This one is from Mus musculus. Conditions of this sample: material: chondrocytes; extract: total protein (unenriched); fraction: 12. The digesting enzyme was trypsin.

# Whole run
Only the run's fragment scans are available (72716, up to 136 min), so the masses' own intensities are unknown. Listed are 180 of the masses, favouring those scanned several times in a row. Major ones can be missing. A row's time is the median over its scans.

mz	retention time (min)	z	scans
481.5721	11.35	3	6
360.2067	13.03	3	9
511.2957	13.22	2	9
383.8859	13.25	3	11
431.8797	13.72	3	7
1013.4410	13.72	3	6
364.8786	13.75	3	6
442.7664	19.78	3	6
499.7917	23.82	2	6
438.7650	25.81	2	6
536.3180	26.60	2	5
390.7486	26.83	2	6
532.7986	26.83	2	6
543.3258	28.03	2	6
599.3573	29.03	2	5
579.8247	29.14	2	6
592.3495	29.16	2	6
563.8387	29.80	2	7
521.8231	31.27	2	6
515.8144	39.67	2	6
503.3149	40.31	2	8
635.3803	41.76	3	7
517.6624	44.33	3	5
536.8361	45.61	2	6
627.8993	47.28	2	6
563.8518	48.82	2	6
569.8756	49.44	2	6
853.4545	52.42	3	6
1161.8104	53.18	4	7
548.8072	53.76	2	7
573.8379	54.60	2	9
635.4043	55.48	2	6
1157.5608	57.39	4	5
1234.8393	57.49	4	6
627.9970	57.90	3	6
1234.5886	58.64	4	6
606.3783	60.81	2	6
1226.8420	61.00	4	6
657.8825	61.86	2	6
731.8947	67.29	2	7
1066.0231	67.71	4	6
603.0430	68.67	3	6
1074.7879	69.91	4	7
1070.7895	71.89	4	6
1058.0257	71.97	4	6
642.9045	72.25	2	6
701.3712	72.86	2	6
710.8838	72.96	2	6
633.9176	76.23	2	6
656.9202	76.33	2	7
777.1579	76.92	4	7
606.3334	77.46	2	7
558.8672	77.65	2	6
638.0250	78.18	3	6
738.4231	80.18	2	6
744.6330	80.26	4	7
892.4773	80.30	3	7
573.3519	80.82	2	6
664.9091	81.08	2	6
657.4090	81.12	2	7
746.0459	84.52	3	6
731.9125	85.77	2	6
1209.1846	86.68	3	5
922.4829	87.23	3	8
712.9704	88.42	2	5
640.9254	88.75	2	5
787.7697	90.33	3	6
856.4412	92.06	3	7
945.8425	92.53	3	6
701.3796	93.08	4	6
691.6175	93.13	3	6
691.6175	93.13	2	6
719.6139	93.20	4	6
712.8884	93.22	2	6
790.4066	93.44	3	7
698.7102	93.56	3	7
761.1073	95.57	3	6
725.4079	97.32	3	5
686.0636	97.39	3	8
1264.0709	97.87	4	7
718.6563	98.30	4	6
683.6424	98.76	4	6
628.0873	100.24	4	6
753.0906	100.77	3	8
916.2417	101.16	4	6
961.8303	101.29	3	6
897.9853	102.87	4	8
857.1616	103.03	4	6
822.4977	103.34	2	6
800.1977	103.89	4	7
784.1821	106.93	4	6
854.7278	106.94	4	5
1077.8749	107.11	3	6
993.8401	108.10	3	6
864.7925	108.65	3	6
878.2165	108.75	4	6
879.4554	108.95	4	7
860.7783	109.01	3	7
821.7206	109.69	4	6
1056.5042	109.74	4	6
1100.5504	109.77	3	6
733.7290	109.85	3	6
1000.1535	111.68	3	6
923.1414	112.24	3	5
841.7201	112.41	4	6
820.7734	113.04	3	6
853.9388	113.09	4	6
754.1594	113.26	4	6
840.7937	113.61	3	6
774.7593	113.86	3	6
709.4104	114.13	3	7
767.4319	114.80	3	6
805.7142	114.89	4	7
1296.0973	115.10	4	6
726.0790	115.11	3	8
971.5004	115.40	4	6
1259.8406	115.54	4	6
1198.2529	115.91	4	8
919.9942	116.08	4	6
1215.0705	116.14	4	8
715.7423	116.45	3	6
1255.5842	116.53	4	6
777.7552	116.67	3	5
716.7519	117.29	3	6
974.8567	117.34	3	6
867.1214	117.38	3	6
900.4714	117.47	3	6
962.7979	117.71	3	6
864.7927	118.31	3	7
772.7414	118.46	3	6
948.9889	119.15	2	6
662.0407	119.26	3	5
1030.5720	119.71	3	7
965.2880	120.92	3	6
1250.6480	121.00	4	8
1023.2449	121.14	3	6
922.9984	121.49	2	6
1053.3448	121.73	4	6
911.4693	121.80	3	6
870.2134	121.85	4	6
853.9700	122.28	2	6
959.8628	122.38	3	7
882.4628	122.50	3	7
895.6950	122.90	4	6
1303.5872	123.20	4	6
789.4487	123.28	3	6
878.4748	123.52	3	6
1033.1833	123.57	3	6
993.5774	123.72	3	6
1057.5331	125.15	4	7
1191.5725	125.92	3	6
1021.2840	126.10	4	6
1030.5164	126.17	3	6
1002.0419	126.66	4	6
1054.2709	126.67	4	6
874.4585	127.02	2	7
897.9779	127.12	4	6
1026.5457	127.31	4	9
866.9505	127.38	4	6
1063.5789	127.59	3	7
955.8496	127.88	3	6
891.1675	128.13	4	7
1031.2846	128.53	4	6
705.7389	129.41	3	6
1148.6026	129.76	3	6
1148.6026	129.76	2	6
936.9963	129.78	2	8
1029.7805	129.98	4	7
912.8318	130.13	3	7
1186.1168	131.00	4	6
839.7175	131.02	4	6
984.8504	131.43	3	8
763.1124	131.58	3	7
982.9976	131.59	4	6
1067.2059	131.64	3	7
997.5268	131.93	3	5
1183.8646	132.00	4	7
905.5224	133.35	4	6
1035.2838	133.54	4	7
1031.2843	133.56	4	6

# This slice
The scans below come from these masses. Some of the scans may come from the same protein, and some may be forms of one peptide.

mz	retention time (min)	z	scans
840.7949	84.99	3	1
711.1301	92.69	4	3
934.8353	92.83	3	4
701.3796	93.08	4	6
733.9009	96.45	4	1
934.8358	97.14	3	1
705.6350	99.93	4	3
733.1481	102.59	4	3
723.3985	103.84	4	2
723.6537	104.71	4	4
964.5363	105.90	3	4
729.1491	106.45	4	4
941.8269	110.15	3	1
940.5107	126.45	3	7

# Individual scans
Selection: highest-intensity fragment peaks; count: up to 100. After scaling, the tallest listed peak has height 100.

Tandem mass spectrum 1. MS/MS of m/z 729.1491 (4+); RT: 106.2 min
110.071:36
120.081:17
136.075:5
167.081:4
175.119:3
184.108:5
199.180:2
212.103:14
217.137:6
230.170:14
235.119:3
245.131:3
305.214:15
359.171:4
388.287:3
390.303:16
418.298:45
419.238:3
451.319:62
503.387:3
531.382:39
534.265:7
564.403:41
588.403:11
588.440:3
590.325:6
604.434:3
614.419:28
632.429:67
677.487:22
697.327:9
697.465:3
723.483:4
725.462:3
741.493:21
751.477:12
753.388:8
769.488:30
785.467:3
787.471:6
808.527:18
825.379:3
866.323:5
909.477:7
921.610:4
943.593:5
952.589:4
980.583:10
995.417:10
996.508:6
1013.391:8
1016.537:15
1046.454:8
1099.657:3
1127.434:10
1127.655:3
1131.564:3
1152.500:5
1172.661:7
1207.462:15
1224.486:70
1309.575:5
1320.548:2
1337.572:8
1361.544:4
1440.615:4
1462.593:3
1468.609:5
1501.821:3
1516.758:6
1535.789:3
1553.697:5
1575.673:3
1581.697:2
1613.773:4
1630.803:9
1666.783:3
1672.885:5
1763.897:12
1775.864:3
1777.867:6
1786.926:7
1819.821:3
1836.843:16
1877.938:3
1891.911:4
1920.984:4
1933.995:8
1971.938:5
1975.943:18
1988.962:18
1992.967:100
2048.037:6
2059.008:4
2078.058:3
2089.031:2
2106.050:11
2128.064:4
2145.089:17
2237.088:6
Call: [+304.2071]-IITHPNFNGNTLDNDIMLIK[+304.2071] with a sodium ion in place of a proton (+21.982 Da); the site is not settled, fairly confident
Assigned peaks: imm(H) at 110.071, imm(F) at 120.081, int. PN-CO at 184.108, int. PN at 212.103, int. IM-CO at 217.137, int. HP at 235.119, int. IM at 245.131, tag ion at 305.214, int. PNF at 359.171, a1 at 390.303, b1 at 418.298, y1 at 451.319, a2 at 503.387, b2 at 531.382, y2 at 564.403, a3 at 604.434, b3-H2O at 614.419, b3 at 632.429, y3 at 677.487, a4 at 741.493, b4-H2O at 751.477, b4 at 769.488, y4 at 808.527, y5 at 921.610, a6 at 952.589, b6 at 980.583, a7 at 1099.657, b7 at 1127.655, y10 at 1501.821, y12 at 1672.885, b13 at 1763.897, y13 at 1786.926, b14 at 1877.938, y14 at 1933.995, b15-NH3 at 1975.943, b15 at 1992.967, y15 at 2048.037, a16 at 2078.058, b16-NH3 at 2089.031, b16 at 2106.050, y16-NH3 at 2128.064, y16 at 2145.089, b17 at 2237.088

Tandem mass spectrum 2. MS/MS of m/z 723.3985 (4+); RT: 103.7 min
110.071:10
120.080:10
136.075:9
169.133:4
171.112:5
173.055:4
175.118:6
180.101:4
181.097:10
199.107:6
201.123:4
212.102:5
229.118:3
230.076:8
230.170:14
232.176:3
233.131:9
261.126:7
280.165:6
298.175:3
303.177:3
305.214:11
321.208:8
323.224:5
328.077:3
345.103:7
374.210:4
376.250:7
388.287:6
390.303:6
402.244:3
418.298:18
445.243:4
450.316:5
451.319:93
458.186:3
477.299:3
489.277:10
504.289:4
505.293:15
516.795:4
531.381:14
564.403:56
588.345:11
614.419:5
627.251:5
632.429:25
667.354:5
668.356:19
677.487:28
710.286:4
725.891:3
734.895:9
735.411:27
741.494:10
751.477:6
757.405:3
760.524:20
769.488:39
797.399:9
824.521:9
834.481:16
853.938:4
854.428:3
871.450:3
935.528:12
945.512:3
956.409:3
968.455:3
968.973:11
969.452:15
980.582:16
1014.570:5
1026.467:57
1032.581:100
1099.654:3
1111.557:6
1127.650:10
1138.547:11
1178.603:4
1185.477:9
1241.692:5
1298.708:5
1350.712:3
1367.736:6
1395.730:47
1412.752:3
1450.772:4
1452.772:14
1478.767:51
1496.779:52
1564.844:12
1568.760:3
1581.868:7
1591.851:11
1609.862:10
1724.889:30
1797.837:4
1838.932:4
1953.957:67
Call: no confident match

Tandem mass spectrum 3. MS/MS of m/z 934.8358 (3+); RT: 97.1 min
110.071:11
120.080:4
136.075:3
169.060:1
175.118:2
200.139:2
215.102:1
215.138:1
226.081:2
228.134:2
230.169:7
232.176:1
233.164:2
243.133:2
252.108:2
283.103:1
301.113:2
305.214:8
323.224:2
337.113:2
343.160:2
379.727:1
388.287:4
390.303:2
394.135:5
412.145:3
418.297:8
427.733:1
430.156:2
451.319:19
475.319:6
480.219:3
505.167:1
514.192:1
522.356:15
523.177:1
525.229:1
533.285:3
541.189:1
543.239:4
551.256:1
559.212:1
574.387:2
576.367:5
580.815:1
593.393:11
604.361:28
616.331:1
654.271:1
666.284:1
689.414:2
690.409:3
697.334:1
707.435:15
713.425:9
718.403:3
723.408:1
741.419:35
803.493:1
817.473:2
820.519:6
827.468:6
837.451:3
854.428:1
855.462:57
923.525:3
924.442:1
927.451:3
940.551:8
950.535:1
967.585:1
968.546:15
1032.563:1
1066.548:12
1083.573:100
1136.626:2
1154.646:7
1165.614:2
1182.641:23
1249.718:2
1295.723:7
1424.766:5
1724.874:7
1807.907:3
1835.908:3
Call: [+304.2071]-LGEHNIDVLEGN[-17.0265]EQFINAAK[+304.2071], tentative; else [+304.2071]-LGEHNIDVLEGNEQ[-17.0265]FINAAK[+304.2071], doubtful
Assigned peaks, taking the likeliest candidate: imm(H) at 110.071, imm(F) at 120.080, int. NI-CO at 200.139, int. DV at 215.102, int. LE-CO at 215.138, int. NI at 228.134, int. LE at 243.133, int. HN at 252.108, tag ion at 305.214, int. NID at 343.160, a1 at 390.303, int. GN[-17.0265]EQ at 412.145, b1 at 418.297, y1 at 451.319, b2 at 475.319, int. HNID at 480.219, y2 at 522.356, b7-H2O++ at 533.285, a3 at 576.367, y3 at 593.393, b3 at 604.361, y4-NH3 at 690.409, y4 at 707.435, a4 at 713.425, b4-H2O at 723.408, b4 at 741.419, y5-NH3 at 803.493, y5 at 820.519, a5 at 827.468, b5-H2O at 837.451, b13++ at 854.428, b5 at 855.462, a6 at 940.551, b6-H2O at 950.535, y6 at 967.585, b6 at 968.546, b7-NH3 at 1066.548, b7 at 1083.573, a8 at 1154.646, b8-NH3 at 1165.614, b8 at 1182.641, b9 at 1295.723, b10 at 1424.766, a14 at 1807.907, b14 at 1835.908

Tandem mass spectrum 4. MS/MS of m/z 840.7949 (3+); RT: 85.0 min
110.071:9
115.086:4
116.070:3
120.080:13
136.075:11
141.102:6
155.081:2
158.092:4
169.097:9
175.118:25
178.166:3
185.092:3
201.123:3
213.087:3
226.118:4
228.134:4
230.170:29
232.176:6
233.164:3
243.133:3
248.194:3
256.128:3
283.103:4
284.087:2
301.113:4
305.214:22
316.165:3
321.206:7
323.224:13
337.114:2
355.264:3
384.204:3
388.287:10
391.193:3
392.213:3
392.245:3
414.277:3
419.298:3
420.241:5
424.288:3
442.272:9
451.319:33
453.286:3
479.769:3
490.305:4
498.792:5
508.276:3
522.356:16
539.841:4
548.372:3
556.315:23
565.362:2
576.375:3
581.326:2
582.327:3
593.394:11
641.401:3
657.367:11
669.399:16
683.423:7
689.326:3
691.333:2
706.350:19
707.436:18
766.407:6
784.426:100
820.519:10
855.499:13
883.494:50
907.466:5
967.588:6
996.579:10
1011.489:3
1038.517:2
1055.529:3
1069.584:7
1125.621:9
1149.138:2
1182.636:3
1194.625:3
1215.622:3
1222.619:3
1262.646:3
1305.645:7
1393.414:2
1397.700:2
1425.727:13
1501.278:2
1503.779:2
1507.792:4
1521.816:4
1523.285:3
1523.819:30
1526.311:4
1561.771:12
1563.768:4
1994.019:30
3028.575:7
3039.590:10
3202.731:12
Call: [+304.2071]-HNIDVLEGNEQFINAAK[+304.2071], confident
Assigned peaks: imm(H) at 110.071, imm(F) at 120.080, int. NI at 228.134, int. LE at 243.133, int. EGN-H2O at 283.103, int. EGN at 301.113, tag ion at 305.214, b4-NH3++ at 384.204, a1 at 414.277, b1 at 442.272, y1 at 451.319, b6++ at 498.792, y2 at 522.356, b2 at 556.315, y3 at 593.394, a3 at 641.401, b3 at 669.399, y4 at 707.436, b4 at 784.426, y5 at 820.519, a5 at 855.499, b5 at 883.494, b13++ at 907.466, y6 at 967.588, b6 at 996.579, b7 at 1125.621, b8 at 1182.636, b10 at 1425.727

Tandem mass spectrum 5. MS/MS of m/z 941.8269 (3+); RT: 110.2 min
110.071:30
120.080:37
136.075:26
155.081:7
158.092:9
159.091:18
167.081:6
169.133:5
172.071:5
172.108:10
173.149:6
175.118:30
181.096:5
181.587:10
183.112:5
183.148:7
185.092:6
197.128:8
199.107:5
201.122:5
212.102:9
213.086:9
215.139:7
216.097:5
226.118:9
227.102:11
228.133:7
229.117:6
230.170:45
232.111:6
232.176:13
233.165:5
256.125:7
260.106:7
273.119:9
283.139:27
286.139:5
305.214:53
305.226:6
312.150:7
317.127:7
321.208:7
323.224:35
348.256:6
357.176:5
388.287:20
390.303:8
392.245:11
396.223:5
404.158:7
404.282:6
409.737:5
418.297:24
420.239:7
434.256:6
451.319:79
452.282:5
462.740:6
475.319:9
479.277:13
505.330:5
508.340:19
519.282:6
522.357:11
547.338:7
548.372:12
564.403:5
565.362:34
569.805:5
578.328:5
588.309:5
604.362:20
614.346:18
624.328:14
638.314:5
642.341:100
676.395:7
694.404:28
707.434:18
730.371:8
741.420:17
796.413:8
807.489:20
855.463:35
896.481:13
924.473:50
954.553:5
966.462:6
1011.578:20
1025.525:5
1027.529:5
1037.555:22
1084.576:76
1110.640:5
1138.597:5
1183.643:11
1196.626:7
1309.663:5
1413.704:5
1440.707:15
Call: [+304.2071]-SSYPGQITGNMIC[+57.0215]VGFLEGGK[+304.2071], confident
Assigned peaks: imm(F) at 120.080, imm(Y) at 136.075, int. TGN at 273.119, int. PGQ at 283.139, tag ion at 305.214, int. C[+57.0215]VG at 317.127, int. LEGG at 357.176, b1 at 392.245, int. PGQI at 396.223, int. TGNM at 404.158, y1 at 451.319, b2 at 479.277, y2 at 508.340, y3 at 565.362, a3 at 614.346, b3-H2O at 624.328, b3 at 642.341, y4-H2O at 676.395, y4 at 694.404, b5 at 796.413, y5 at 807.489, a6 at 896.481, b6 at 924.473, y6 at 954.553, y7 at 1011.578, b7 at 1037.555, y8 at 1110.640, b8 at 1138.597, b10 at 1309.663, b11 at 1440.707
Looks chimeric with: [+304.2071]-LGEHNIDVLEGNEQFINAAK[+304.2071], 3+, precursor 940.51. Ions: b2 at 475.319, y2 at 522.357, b3 at 604.362, y4 at 707.434, b4 at 741.420, b5 at 855.463

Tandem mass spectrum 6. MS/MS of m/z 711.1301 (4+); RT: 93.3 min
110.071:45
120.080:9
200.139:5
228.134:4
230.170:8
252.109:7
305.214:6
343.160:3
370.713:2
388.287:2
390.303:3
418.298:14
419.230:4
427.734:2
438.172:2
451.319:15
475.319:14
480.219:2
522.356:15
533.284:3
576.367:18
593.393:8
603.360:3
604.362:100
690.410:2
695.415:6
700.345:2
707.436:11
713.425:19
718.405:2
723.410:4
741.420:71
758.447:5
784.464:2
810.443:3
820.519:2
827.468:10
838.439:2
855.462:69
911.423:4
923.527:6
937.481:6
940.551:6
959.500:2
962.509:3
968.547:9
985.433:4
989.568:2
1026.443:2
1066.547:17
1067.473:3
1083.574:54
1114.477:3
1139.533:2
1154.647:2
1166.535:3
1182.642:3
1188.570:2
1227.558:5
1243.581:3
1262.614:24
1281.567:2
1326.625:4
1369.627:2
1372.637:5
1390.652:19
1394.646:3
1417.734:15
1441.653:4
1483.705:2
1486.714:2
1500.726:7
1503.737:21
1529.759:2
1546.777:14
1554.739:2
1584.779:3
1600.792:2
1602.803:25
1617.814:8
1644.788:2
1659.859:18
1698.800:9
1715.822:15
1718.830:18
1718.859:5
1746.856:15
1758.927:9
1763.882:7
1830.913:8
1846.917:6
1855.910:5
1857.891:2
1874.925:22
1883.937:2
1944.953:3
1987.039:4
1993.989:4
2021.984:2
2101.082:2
Compared with scan 4, this peptide measures about 321.13 Da heavier. Recurring here: scan 4's y1, y2, y3, y4 and y5. Moved by the same mass: that scan's b10 to 1746.856 (b13 here).
Call: [+304.2071]-LGEHNIDVLEGNEQFINAAK[+304.2071] with a sodium ion in place of a proton (+21.982 Da); the site is not settled, fairly confident
Assigned peaks: imm(H) at 110.071, imm(F) at 120.080, int. NI-CO at 200.139, int. NI at 228.134, int. HN at 252.109, tag ion at 305.214, int. NID at 343.160, a1 at 390.303, b1 at 418.298, b5-H2O++ at 419.230, int. GEHN at 438.172, y1 at 451.319, b2 at 475.319, int. HNID at 480.219, y2 at 522.356, b7-H2O++ at 533.284, a3 at 576.367, y3 at 593.393, b3 at 604.362, y4-NH3 at 690.410, y4 at 707.436, a4 at 713.425, b4-H2O at 723.410, b4 at 741.420, y5 at 820.519, a5 at 827.468, b5-NH3 at 838.439, b5 at 855.462, y14++ at 937.481, a6 at 940.551, b6 at 968.547, b7-NH3 at 1066.547, b7 at 1083.574, a8 at 1154.647, b8 at 1182.642, y10 at 1417.734, y11-NH3 at 1529.759, y11 at 1546.777, y12 at 1659.859, a13 at 1718.859, b13 at 1746.856, y13 at 1758.927, a14 at 1846.917, b14-NH3 at 1857.891, b14 at 1874.925, y15 at 1987.039, a15 at 1993.989, b15 at 2021.984, y16 at 2101.082

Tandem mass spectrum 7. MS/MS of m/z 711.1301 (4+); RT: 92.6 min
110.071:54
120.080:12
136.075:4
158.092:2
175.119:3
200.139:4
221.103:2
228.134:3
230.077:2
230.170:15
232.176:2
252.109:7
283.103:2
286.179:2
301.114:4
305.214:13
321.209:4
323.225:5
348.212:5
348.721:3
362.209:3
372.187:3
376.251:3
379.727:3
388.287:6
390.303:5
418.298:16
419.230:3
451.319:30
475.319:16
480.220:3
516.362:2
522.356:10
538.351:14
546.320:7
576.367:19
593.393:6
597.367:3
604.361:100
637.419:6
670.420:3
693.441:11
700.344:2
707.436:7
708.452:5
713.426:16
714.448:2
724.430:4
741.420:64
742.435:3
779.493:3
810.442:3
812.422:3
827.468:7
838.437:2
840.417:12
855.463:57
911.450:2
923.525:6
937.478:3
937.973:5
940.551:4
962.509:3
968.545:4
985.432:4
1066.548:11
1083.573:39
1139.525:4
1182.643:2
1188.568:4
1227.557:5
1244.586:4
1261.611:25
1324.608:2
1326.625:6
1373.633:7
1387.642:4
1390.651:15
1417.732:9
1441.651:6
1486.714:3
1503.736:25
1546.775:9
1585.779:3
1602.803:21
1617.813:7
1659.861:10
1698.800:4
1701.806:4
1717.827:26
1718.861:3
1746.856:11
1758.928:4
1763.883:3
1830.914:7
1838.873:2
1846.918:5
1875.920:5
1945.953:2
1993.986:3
The same precursor as scan 6. A modification may sit on another residue here, which would move the fragments between the two sites. Recurring here: scan 6's y1, y2, y3, y4, y11, y12, y13 and y14++.
Call: [+304.2071]-LGEHNIDVLEGNEQFINAAK[+304.2071] with a sodium ion in place of a proton (+21.982 Da); the site is not settled, fairly confident
Assigned peaks: imm(H) at 110.071, imm(F) at 120.080, int. NI-CO at 200.139, int. NI at 228.134, int. HN at 252.109, int. GNE-H2O at 283.103, int. GNE at 301.114, tag ion at 305.214, b4-H2O++ at 362.209, a1 at 390.303, b1 at 418.298, b5-H2O++ at 419.230, y1 at 451.319, b2 at 475.319, int. HNID at 480.220, y2 at 522.356, a3 at 576.367, y3 at 593.393, b3 at 604.361, y4 at 707.436, a4 at 713.426, b4 at 741.420, a5 at 827.468, b5-NH3 at 838.437, b5 at 855.463, y14++ at 937.478, y14++ 13C at 937.973, a6 at 940.551, b6 at 968.545, b7-NH3 at 1066.548, b7 at 1083.573, b8 at 1182.643, y11 at 1546.775, b12 at 1617.813, y12 at 1659.861, a13 at 1718.861, b13 at 1746.856, y13 at 1758.928

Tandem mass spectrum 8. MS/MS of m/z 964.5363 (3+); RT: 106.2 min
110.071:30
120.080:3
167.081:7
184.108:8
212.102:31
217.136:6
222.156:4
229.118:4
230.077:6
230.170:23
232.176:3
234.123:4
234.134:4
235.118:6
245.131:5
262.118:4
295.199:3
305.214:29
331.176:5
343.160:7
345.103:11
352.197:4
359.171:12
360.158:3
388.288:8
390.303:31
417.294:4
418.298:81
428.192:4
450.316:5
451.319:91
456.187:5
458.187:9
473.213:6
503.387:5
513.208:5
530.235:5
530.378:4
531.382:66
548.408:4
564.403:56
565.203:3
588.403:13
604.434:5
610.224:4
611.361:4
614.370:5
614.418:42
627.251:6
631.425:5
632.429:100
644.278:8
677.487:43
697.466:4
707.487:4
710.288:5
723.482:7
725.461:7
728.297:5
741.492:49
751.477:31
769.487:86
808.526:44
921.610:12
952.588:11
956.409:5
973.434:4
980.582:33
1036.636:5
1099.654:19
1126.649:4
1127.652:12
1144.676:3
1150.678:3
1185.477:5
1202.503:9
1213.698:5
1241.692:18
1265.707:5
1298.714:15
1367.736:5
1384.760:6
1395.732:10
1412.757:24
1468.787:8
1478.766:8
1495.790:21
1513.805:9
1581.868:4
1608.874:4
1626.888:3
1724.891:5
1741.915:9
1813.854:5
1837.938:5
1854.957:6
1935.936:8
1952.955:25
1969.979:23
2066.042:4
Relative to scan 1, the neutral mass is about 21.98 Da lighter. Shared peaks include that scan's b4, b6, b7, y1, y2, y3, y4 and y5. Moved by the same mass: that scan's b13 to 1741.915.
Call: [+304.2071]-IITHPNFNGNTLDNDIMLIK[+304.2071], confident
Assigned peaks: imm(H) at 110.071, imm(F) at 120.080, int. PN-CO at 184.108, int. PN at 212.102, int. IM-CO at 217.136, int. LD at 229.118, int. DN at 230.077, int. NF-CO at 234.123, int. HP at 235.118, int. IM at 245.131, int. NF at 262.118, tag ion at 305.214, int. LDN at 343.160, int. DND at 345.103, int. ITH at 352.197, int. PNF at 359.171, int. DIM at 360.158, a1 at 390.303, b1 at 418.298, y1 at 451.319, int. LDND at 458.187, int. PNFN at 473.213, a2 at 503.387, int. PNFNG at 530.235, b2 at 531.382, y2 at 564.403, a3 at 604.434, b3-H2O at 614.418, b3 at 632.429, int. PNFNGN at 644.278, y3 at 677.487, a4 at 741.492, b4-H2O at 751.477, b4 at 769.487, y4 at 808.526, y5 at 921.610, a6 at 952.588, b6 at 980.582, y6 at 1036.636, a7 at 1099.654, b7 at 1127.652, y7 at 1150.678, a8 at 1213.698, b8 at 1241.692, y8 at 1265.707, b9 at 1298.714, a10 at 1384.760, b10-NH3 at 1395.732, b10 at 1412.757, b11-H2O at 1495.790, b11 at 1513.805, b12-H2O at 1608.874, b12 at 1626.888, b13-NH3 at 1724.891, b13 at 1741.915, b14-H2O at 1837.938, b16-H2O at 2066.042

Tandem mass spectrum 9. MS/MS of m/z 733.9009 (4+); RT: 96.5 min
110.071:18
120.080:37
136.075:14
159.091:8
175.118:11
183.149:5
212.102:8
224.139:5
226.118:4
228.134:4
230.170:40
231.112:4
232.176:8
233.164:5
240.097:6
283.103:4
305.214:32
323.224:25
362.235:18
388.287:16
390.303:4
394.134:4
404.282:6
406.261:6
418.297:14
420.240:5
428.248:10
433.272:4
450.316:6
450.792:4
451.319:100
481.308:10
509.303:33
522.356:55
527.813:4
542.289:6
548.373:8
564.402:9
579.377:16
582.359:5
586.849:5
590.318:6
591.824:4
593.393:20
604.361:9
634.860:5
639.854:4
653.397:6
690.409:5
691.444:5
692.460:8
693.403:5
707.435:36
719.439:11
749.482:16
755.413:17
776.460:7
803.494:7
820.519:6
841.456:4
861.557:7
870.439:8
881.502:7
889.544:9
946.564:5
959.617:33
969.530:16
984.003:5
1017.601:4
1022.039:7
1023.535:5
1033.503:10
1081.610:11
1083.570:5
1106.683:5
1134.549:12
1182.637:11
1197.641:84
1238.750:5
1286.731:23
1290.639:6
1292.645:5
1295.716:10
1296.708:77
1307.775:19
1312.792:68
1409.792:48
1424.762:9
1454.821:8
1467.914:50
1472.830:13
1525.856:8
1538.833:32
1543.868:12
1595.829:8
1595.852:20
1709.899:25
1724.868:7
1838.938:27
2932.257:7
Relative to scan 6, the neutral mass is about 91.08 Da heavier. The peaks in common include that scan's b1, b3, b7 and b8.
Call: [+304.2071]-LGEHNIDVLEGNEQFINAAK[+304.2071]I, leaning
Assigned peaks: imm(H) at 110.071, imm(F) at 120.080, tag ion at 305.214, a1 at 390.303, b1 at 418.297, b7++ at 542.289, y2 at 564.402, b8++ at 591.824, b3 at 604.361, b9-NH3++ at 639.854, y5-NH3 at 803.494, y5 at 820.519, b7 at 1083.570, b8 at 1182.637, b9 at 1295.716, b10 at 1424.762, b12 at 1595.829, b13 at 1724.868

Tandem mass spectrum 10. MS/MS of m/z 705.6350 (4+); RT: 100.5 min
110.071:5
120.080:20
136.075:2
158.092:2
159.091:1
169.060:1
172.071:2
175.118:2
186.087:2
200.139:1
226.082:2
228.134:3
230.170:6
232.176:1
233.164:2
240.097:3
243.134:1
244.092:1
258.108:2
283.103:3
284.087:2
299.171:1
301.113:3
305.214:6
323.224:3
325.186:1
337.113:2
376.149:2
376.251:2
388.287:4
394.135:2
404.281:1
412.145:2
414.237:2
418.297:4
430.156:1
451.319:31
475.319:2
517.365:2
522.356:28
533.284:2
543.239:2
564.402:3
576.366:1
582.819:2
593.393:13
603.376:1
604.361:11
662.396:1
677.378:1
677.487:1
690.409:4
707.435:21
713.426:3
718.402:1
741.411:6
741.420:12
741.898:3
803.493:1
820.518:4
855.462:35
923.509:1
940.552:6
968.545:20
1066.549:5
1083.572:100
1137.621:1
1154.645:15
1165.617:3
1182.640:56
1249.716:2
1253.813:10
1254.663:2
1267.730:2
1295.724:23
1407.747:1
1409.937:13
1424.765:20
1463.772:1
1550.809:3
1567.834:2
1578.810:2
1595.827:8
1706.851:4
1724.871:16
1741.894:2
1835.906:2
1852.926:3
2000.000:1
Compared with scan 6, this peptide measures about 21.98 Da lighter. Shared peaks include scan 6's b6, b7, b8, y1, y2, y3, y4 and y5. Shifted by that mass: that scan's b13 to 1724.871, b14 to 1852.926, b15 to 2000.000.
Call: [+304.2071]-LGEHNIDVLEGNEQFINAAK[+304.2071], confident
Assigned peaks: imm(H) at 110.071, imm(F) at 120.080, int. NA-CO at 158.092, int. GN at 172.071, int. NA at 186.087, int. NI-CO at 200.139, int. NE-H2O at 226.082, int. NI at 228.134, int. EQ-H2O at 240.097, int. LE at 243.134, int. NE at 244.092, int. EQ at 258.108, int. EGN-H2O at 283.103, int. INA at 299.171, int. EGN at 301.113, tag ion at 305.214, b1 at 418.297, int. EGNE at 430.156, y1 at 451.319, b2 at 475.319, y2 at 522.356, b7-H2O++ at 533.284, a3 at 576.366, b8-H2O++ at 582.819, y3 at 593.393, b3 at 604.361, y4-NH3 at 690.409, y4 at 707.435, a4 at 713.426, b4 at 741.420, y5-NH3 at 803.493, y5 at 820.518, b5 at 855.462, a6 at 940.552, b6 at 968.545, b7-NH3 at 1066.549, b7 at 1083.572, a8 at 1154.645, b8-NH3 at 1165.617, b8 at 1182.640, a9 at 1267.730, b9 at 1295.724, b10-NH3 at 1407.747, b10 at 1424.765, b11-H2O at 1463.772, a12 at 1567.834, b12-NH3 at 1578.810, b12 at 1595.827, b13-H2O at 1706.851, b13 at 1724.871, b14-NH3 at 1835.906, b14 at 1852.926, b15 at 2000.000

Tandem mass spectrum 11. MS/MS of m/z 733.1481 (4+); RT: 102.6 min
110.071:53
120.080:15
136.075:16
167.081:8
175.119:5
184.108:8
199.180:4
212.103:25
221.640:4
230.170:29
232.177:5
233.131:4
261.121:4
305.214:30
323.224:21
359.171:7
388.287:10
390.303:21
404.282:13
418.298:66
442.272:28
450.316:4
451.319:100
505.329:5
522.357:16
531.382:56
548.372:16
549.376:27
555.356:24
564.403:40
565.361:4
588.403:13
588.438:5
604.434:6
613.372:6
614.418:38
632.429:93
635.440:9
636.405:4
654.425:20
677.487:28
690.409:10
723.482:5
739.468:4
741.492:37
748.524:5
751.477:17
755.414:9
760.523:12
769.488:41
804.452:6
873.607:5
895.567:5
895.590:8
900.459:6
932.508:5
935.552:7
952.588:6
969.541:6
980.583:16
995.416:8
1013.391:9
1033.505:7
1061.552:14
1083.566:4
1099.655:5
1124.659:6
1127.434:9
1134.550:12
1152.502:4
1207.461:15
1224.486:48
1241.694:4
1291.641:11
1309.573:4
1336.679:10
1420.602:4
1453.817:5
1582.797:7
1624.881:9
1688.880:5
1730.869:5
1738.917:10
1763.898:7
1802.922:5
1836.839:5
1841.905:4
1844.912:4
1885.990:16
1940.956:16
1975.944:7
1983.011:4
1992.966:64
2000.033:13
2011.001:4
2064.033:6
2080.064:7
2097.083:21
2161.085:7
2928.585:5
Relative to scan 1, this peptide measures about 16.00 Da heavier. The peaks in common include that scan's b3, b4, b6, b13, b15, y1, y2 and y3. Shifted by that mass: that scan's y12 to 1688.880, y13 to 1802.922, y15 to 2064.033, y16 to 2161.085.
Call: [+304.2071]-IITHPNFNGNTLDNDIM[+15.9949]LIK[+304.2071] with a sodium ion in place of a proton (+21.982 Da) (unlocalised), fairly confident
Assigned peaks: imm(H) at 110.071, imm(F) at 120.080, int. PN-CO at 184.108, int. PN at 212.103, tag ion at 305.214, int. PNF at 359.171, a1 at 390.303, b1 at 418.298, y1 at 451.319, b2 at 531.382, y2 at 564.403, a3 at 604.434, b3-H2O at 614.418, b3 at 632.429, y3 at 677.487, a4 at 741.492, b4-H2O at 751.477, y4-CH4SO at 760.523, b4 at 769.488, y5-CH4SO at 873.607, a6 at 952.588, b6 at 980.583, b8 at 1241.694, y10-CH4SO at 1453.817, y12-CH4SO at 1624.881, y12 at 1688.880, y13-CH4SO at 1738.917, b13 at 1763.898, y13 at 1802.922, y14-CH4SO at 1885.990, b15-NH3 at 1975.944, b15 at 1992.966, y15-CH4SO at 2000.033, y15 at 2064.033, y16-CH4SO at 2097.083, y16 at 2161.085

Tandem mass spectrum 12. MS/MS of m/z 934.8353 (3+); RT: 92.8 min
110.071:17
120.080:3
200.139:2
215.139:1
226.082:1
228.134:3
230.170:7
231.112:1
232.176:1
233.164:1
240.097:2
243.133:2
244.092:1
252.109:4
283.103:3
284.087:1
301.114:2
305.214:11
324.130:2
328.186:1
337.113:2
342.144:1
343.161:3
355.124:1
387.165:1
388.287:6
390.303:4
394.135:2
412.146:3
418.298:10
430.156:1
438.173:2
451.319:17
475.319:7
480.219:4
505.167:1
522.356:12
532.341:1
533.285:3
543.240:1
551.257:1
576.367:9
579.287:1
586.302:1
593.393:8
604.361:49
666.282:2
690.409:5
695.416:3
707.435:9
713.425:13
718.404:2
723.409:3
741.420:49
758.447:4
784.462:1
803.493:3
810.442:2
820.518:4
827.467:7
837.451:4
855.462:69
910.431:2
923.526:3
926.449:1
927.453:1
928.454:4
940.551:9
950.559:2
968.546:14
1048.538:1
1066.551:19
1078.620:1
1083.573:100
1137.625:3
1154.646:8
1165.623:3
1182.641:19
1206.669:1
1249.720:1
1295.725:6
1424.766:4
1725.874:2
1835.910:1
Call: [+304.2071]-LGEHNIDVLEGN[-17.0265]EQFINAAK[+304.2071], tentative; else [+304.2071]-LGEHNIDVLEGNEQ[-17.0265]FINAAK[+304.2071], doubtful
Assigned peaks, taking the likeliest candidate: imm(H) at 110.071, imm(F) at 120.080, int. NI-CO at 200.139, int. LE-CO at 215.139, int. NI at 228.134, int. LE at 243.133, int. HN at 252.109, int. EGN[-17.0265] at 284.087, tag ion at 305.214, int. GEH at 324.130, int. IDV at 328.186, int. N[-17.0265]EQ-H2O at 337.113, int. NID at 343.161, int. N[-17.0265]EQ at 355.124, a1 at 390.303, int. GN[-17.0265]EQ at 412.146, b1 at 418.298, int. GEHN at 438.173, y1 at 451.319, b2 at 475.319, int. HNID at 480.219, y2 at 522.356, b7-H2O++ at 533.285, a3 at 576.367, y3 at 593.393, b3 at 604.361, y4-NH3 at 690.409, y4 at 707.435, a4 at 713.425, b4-H2O at 723.409, b4 at 741.420, y5-NH3 at 803.493, y5 at 820.518, a5 at 827.467, b5-H2O at 837.451, b5 at 855.462, a6 at 940.551, y6-NH3 at 950.559, b6 at 968.546, b16++ at 1048.538, b7-NH3 at 1066.551, y7-NH3 at 1078.620, b7 at 1083.573, a8 at 1154.646, b8-NH3 at 1165.623, b8 at 1182.641, y8-H2O at 1206.669, b9 at 1295.725, b10 at 1424.766, b14 at 1835.910

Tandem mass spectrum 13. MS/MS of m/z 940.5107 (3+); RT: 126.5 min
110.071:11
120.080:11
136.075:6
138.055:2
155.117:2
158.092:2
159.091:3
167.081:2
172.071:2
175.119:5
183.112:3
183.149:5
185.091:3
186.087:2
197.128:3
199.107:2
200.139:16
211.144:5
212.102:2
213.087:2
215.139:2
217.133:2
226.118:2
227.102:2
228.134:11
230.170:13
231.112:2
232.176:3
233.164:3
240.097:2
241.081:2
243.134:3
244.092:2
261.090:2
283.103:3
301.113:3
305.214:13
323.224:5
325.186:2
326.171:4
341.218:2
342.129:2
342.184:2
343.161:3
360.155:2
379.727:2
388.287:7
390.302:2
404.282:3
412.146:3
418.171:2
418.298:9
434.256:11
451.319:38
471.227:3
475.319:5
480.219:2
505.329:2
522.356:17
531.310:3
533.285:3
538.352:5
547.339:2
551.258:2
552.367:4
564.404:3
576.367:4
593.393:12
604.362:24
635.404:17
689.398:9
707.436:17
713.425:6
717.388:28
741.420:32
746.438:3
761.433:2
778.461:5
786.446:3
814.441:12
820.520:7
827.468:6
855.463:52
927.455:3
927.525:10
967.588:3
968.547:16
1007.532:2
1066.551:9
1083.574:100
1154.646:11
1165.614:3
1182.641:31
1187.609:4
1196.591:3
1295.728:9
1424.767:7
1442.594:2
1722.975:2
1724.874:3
Same neutral mass as scan 10, in a different charge state, but 26 min later. Recurring here: that scan's b9, b10, b13, y1, y2, y3, y4 and y5.
Call: [+304.2071]-LGEHNIDVLEGNEQFINAAK[+304.2071], confident
Assigned peaks: imm(H) at 110.071, imm(F) at 120.080, int. NA-CO at 158.092, int. GN at 172.071, int. NA at 186.087, int. NI-CO at 200.139, int. LE-CO at 215.139, int. NI at 228.134, int. LE at 243.134, int. NE at 244.092, int. EGN-H2O at 283.103, int. EGN at 301.113, tag ion at 305.214, int. NID at 343.161, a1 at 390.302, b1 at 418.298, y1 at 451.319, b2 at 475.319, int. HNID at 480.219, y2-NH3 at 505.329, y2 at 522.356, b7-H2O++ at 533.285, a3 at 576.367, y3 at 593.393, b3 at 604.362, y4 at 707.436, a4 at 713.425, b4 at 741.420, y5 at 820.520, a5 at 827.468, b5 at 855.463, y6 at 967.588, b6 at 968.547, b7-NH3 at 1066.551, b7 at 1083.574, a8 at 1154.646, b8-NH3 at 1165.614, b8 at 1182.641, b9 at 1295.728, b10 at 1424.767, b13 at 1724.874

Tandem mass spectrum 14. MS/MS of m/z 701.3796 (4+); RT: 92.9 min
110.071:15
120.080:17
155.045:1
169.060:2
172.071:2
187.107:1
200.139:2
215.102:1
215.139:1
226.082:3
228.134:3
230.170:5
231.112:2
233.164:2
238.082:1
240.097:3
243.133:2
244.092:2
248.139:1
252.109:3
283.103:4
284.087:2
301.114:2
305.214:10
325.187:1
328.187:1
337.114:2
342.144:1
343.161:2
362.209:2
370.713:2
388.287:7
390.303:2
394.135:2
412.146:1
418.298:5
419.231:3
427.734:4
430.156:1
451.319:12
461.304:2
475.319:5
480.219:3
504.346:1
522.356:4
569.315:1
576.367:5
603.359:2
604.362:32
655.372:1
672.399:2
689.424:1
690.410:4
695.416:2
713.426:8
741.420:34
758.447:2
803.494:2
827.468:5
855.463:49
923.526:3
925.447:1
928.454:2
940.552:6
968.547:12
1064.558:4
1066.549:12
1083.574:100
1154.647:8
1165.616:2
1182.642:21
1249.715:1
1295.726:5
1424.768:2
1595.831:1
Relative to scan 13, this peptide measures about 17.02 Da lighter. Shared peaks include scan 13's b5, b6, b7, b8, b9, b10, y1 and y2. Shifted by that mass: scan 13's y4 to 690.410, y5 to 803.494.
Call: [+304.2071]-LGEHNIDVLEGNEQFIN[-17.0265]AAK[+304.2071], tentative
Assigned peaks: imm(H) at 110.071, imm(F) at 120.080, int. N[-17.0265]A at 169.060, int. GN at 172.071, int. DV-CO at 187.107, int. NI-CO at 200.139, int. DV at 215.102, int. LE-CO at 215.139, int. NE-H2O at 226.082, int. NI at 228.134, int. N[-17.0265]AA at 240.097, int. LE at 243.133, int. NE at 244.092, int. HN at 252.109, int. EGN-H2O at 283.103, int. EGN at 301.114, tag ion at 305.214, int. IDV at 328.187, int. NID at 343.161, b4-H2O++ at 362.209, a1 at 390.303, b1 at 418.298, b5-H2O++ at 419.231, int. EGNE at 430.156, y1 at 451.319, b2 at 475.319, int. HNID at 480.219, y2-H2O at 504.346, y2 at 522.356, a3 at 576.367, b3 at 604.362, y4-H2O at 672.399, y4 at 690.410, a4 at 713.426, b4 at 741.420, y5 at 803.494, a5 at 827.468, b5 at 855.463, a6 at 940.552, b6 at 968.547, b7-NH3 at 1066.549, b7 at 1083.574, a8 at 1154.647, b8-NH3 at 1165.616, b8 at 1182.642, b9 at 1295.726, b10 at 1424.768, b12 at 1595.831

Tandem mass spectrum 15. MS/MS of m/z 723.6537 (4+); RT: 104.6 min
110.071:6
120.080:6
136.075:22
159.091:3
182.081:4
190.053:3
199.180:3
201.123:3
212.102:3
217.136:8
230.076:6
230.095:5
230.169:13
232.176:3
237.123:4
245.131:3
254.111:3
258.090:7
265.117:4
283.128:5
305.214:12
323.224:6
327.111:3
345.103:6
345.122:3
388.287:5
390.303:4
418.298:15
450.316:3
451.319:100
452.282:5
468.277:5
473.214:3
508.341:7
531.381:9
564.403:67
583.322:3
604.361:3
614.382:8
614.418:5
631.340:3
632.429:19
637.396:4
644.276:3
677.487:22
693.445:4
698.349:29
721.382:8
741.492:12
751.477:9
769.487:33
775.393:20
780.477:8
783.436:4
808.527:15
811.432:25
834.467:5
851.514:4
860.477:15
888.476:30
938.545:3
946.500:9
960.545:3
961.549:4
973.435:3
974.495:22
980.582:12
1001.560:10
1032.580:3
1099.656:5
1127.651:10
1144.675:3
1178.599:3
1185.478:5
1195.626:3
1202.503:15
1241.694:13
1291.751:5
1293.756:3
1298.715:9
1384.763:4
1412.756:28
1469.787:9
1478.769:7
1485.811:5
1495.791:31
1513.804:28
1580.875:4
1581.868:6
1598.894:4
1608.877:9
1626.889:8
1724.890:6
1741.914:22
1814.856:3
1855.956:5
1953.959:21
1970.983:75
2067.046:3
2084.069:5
The same neutral mass as scan 8, in a different charge state, but 2 min earlier. Shared peaks include that scan's b10, b11, b12, b13, y1, y2, y3 and y4.
Call: [+304.2071]-IITHPNFNGNTLDNDIMLIK[+304.2071], confident
Assigned peaks: imm(H) at 110.071, imm(F) at 120.080, int. PN at 212.102, int. IM-CO at 217.136, int. DN at 230.076, int. IM at 245.131, tag ion at 305.214, int. DND at 345.103, a1 at 390.303, b1 at 418.298, y1 at 451.319, int. PNFN at 473.214, b2 at 531.381, y2 at 564.403, b3-H2O at 614.418, b3 at 632.429, int. PNFNGN at 644.276, y3 at 677.487, a4 at 741.492, b4-H2O at 751.477, b4 at 769.487, y4 at 808.527, b6 at 980.582, a7 at 1099.656, b7 at 1127.651, b8 at 1241.694, b9 at 1298.715, a10 at 1384.763, b10 at 1412.756, a11 at 1485.811, b11-H2O at 1495.791, b11 at 1513.804, a12 at 1598.894, b12-H2O at 1608.877, b12 at 1626.889, b13-NH3 at 1724.890, b13 at 1741.914, b14 at 1855.956, b15-NH3 at 1953.959, b15 at 1970.983, b16-NH3 at 2067.046, b16 at 2084.069

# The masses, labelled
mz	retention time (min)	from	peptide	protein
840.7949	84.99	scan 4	[+304.2071]-HNIDVLEGNEQFINAAK[+304.2071]	Trypsin (P00761) of Sus scrofa, a contaminant
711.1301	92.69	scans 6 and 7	[+304.2071]-LGEHNIDVLEGNEQFINAAK[+304.2071] with a sodium ion in place of a proton (+21.982 Da) (unlocalised)	Trypsin (P00761) of Sus scrofa, a contaminant
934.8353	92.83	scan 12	[+304.2071]-LGEHNIDVLEGN[-17.0265]EQFINAAK[+304.2071] (only a guess)	Trypsin (P00761) of Sus scrofa, a contaminant, if the peptide is right
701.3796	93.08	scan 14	[+304.2071]-LGEHNIDVLEGNEQFIN[-17.0265]AAK[+304.2071] (uncertain)	Trypsin (P00761) of Sus scrofa, a contaminant, if the peptide is right
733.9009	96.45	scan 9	[+304.2071]-LGEHNIDVLEGNEQFINAAK[+304.2071]I (uncertain)	Trypsin (P00761) of Sus scrofa, a contaminant, if the peptide is right
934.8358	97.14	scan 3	[+304.2071]-LGEHNIDVLEGN[-17.0265]EQFINAAK[+304.2071] (only a guess)	Trypsin (P00761) of Sus scrofa, a contaminant, if the peptide is right
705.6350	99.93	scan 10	[+304.2071]-LGEHNIDVLEGNEQFINAAK[+304.2071]	Trypsin (P00761) of Sus scrofa, a contaminant
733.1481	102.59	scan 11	[+304.2071]-IITHPNFNGNTLDNDIM[+15.9949]LIK[+304.2071] plus a sodium ion in place of a proton (+21.982 Da), site not determined	Trypsin (P00761) of Sus scrofa, a contaminant
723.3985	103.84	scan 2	unknown	-
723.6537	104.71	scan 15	[+304.2071]-IITHPNFNGNTLDNDIMLIK[+304.2071]	Trypsin (P00761) of Sus scrofa, a contaminant
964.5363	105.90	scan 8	[+304.2071]-IITHPNFNGNTLDNDIMLIK[+304.2071]	Trypsin (P00761) of Sus scrofa, a contaminant
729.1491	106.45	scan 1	[+304.2071]-IITHPNFNGNTLDNDIMLIK[+304.2071] and a sodium ion in place of a proton (+21.982 Da), position not fixed by the fragments	Trypsin (P00761) of Sus scrofa, a contaminant
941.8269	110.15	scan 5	[+304.2071]-SSYPGQITGNMIC[+57.0215]VGFLEGGK[+304.2071]	Trypsin (P00761) of Sus scrofa, a contaminant
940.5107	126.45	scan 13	[+304.2071]-LGEHNIDVLEGNEQFINAAK[+304.2071]	Trypsin (P00761) of Sus scrofa, a contaminant

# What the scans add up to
- Scans 1, 4, 5, 6, 7, 8, 10, 11, 13 and 15: 4 peptides of Trypsin (P00761, Sus scrofa), a common contaminant. These scans cover residues 58-97 and 158-178 of its 231 residues. Scans 3, 9, 12 and 14 may belong here too.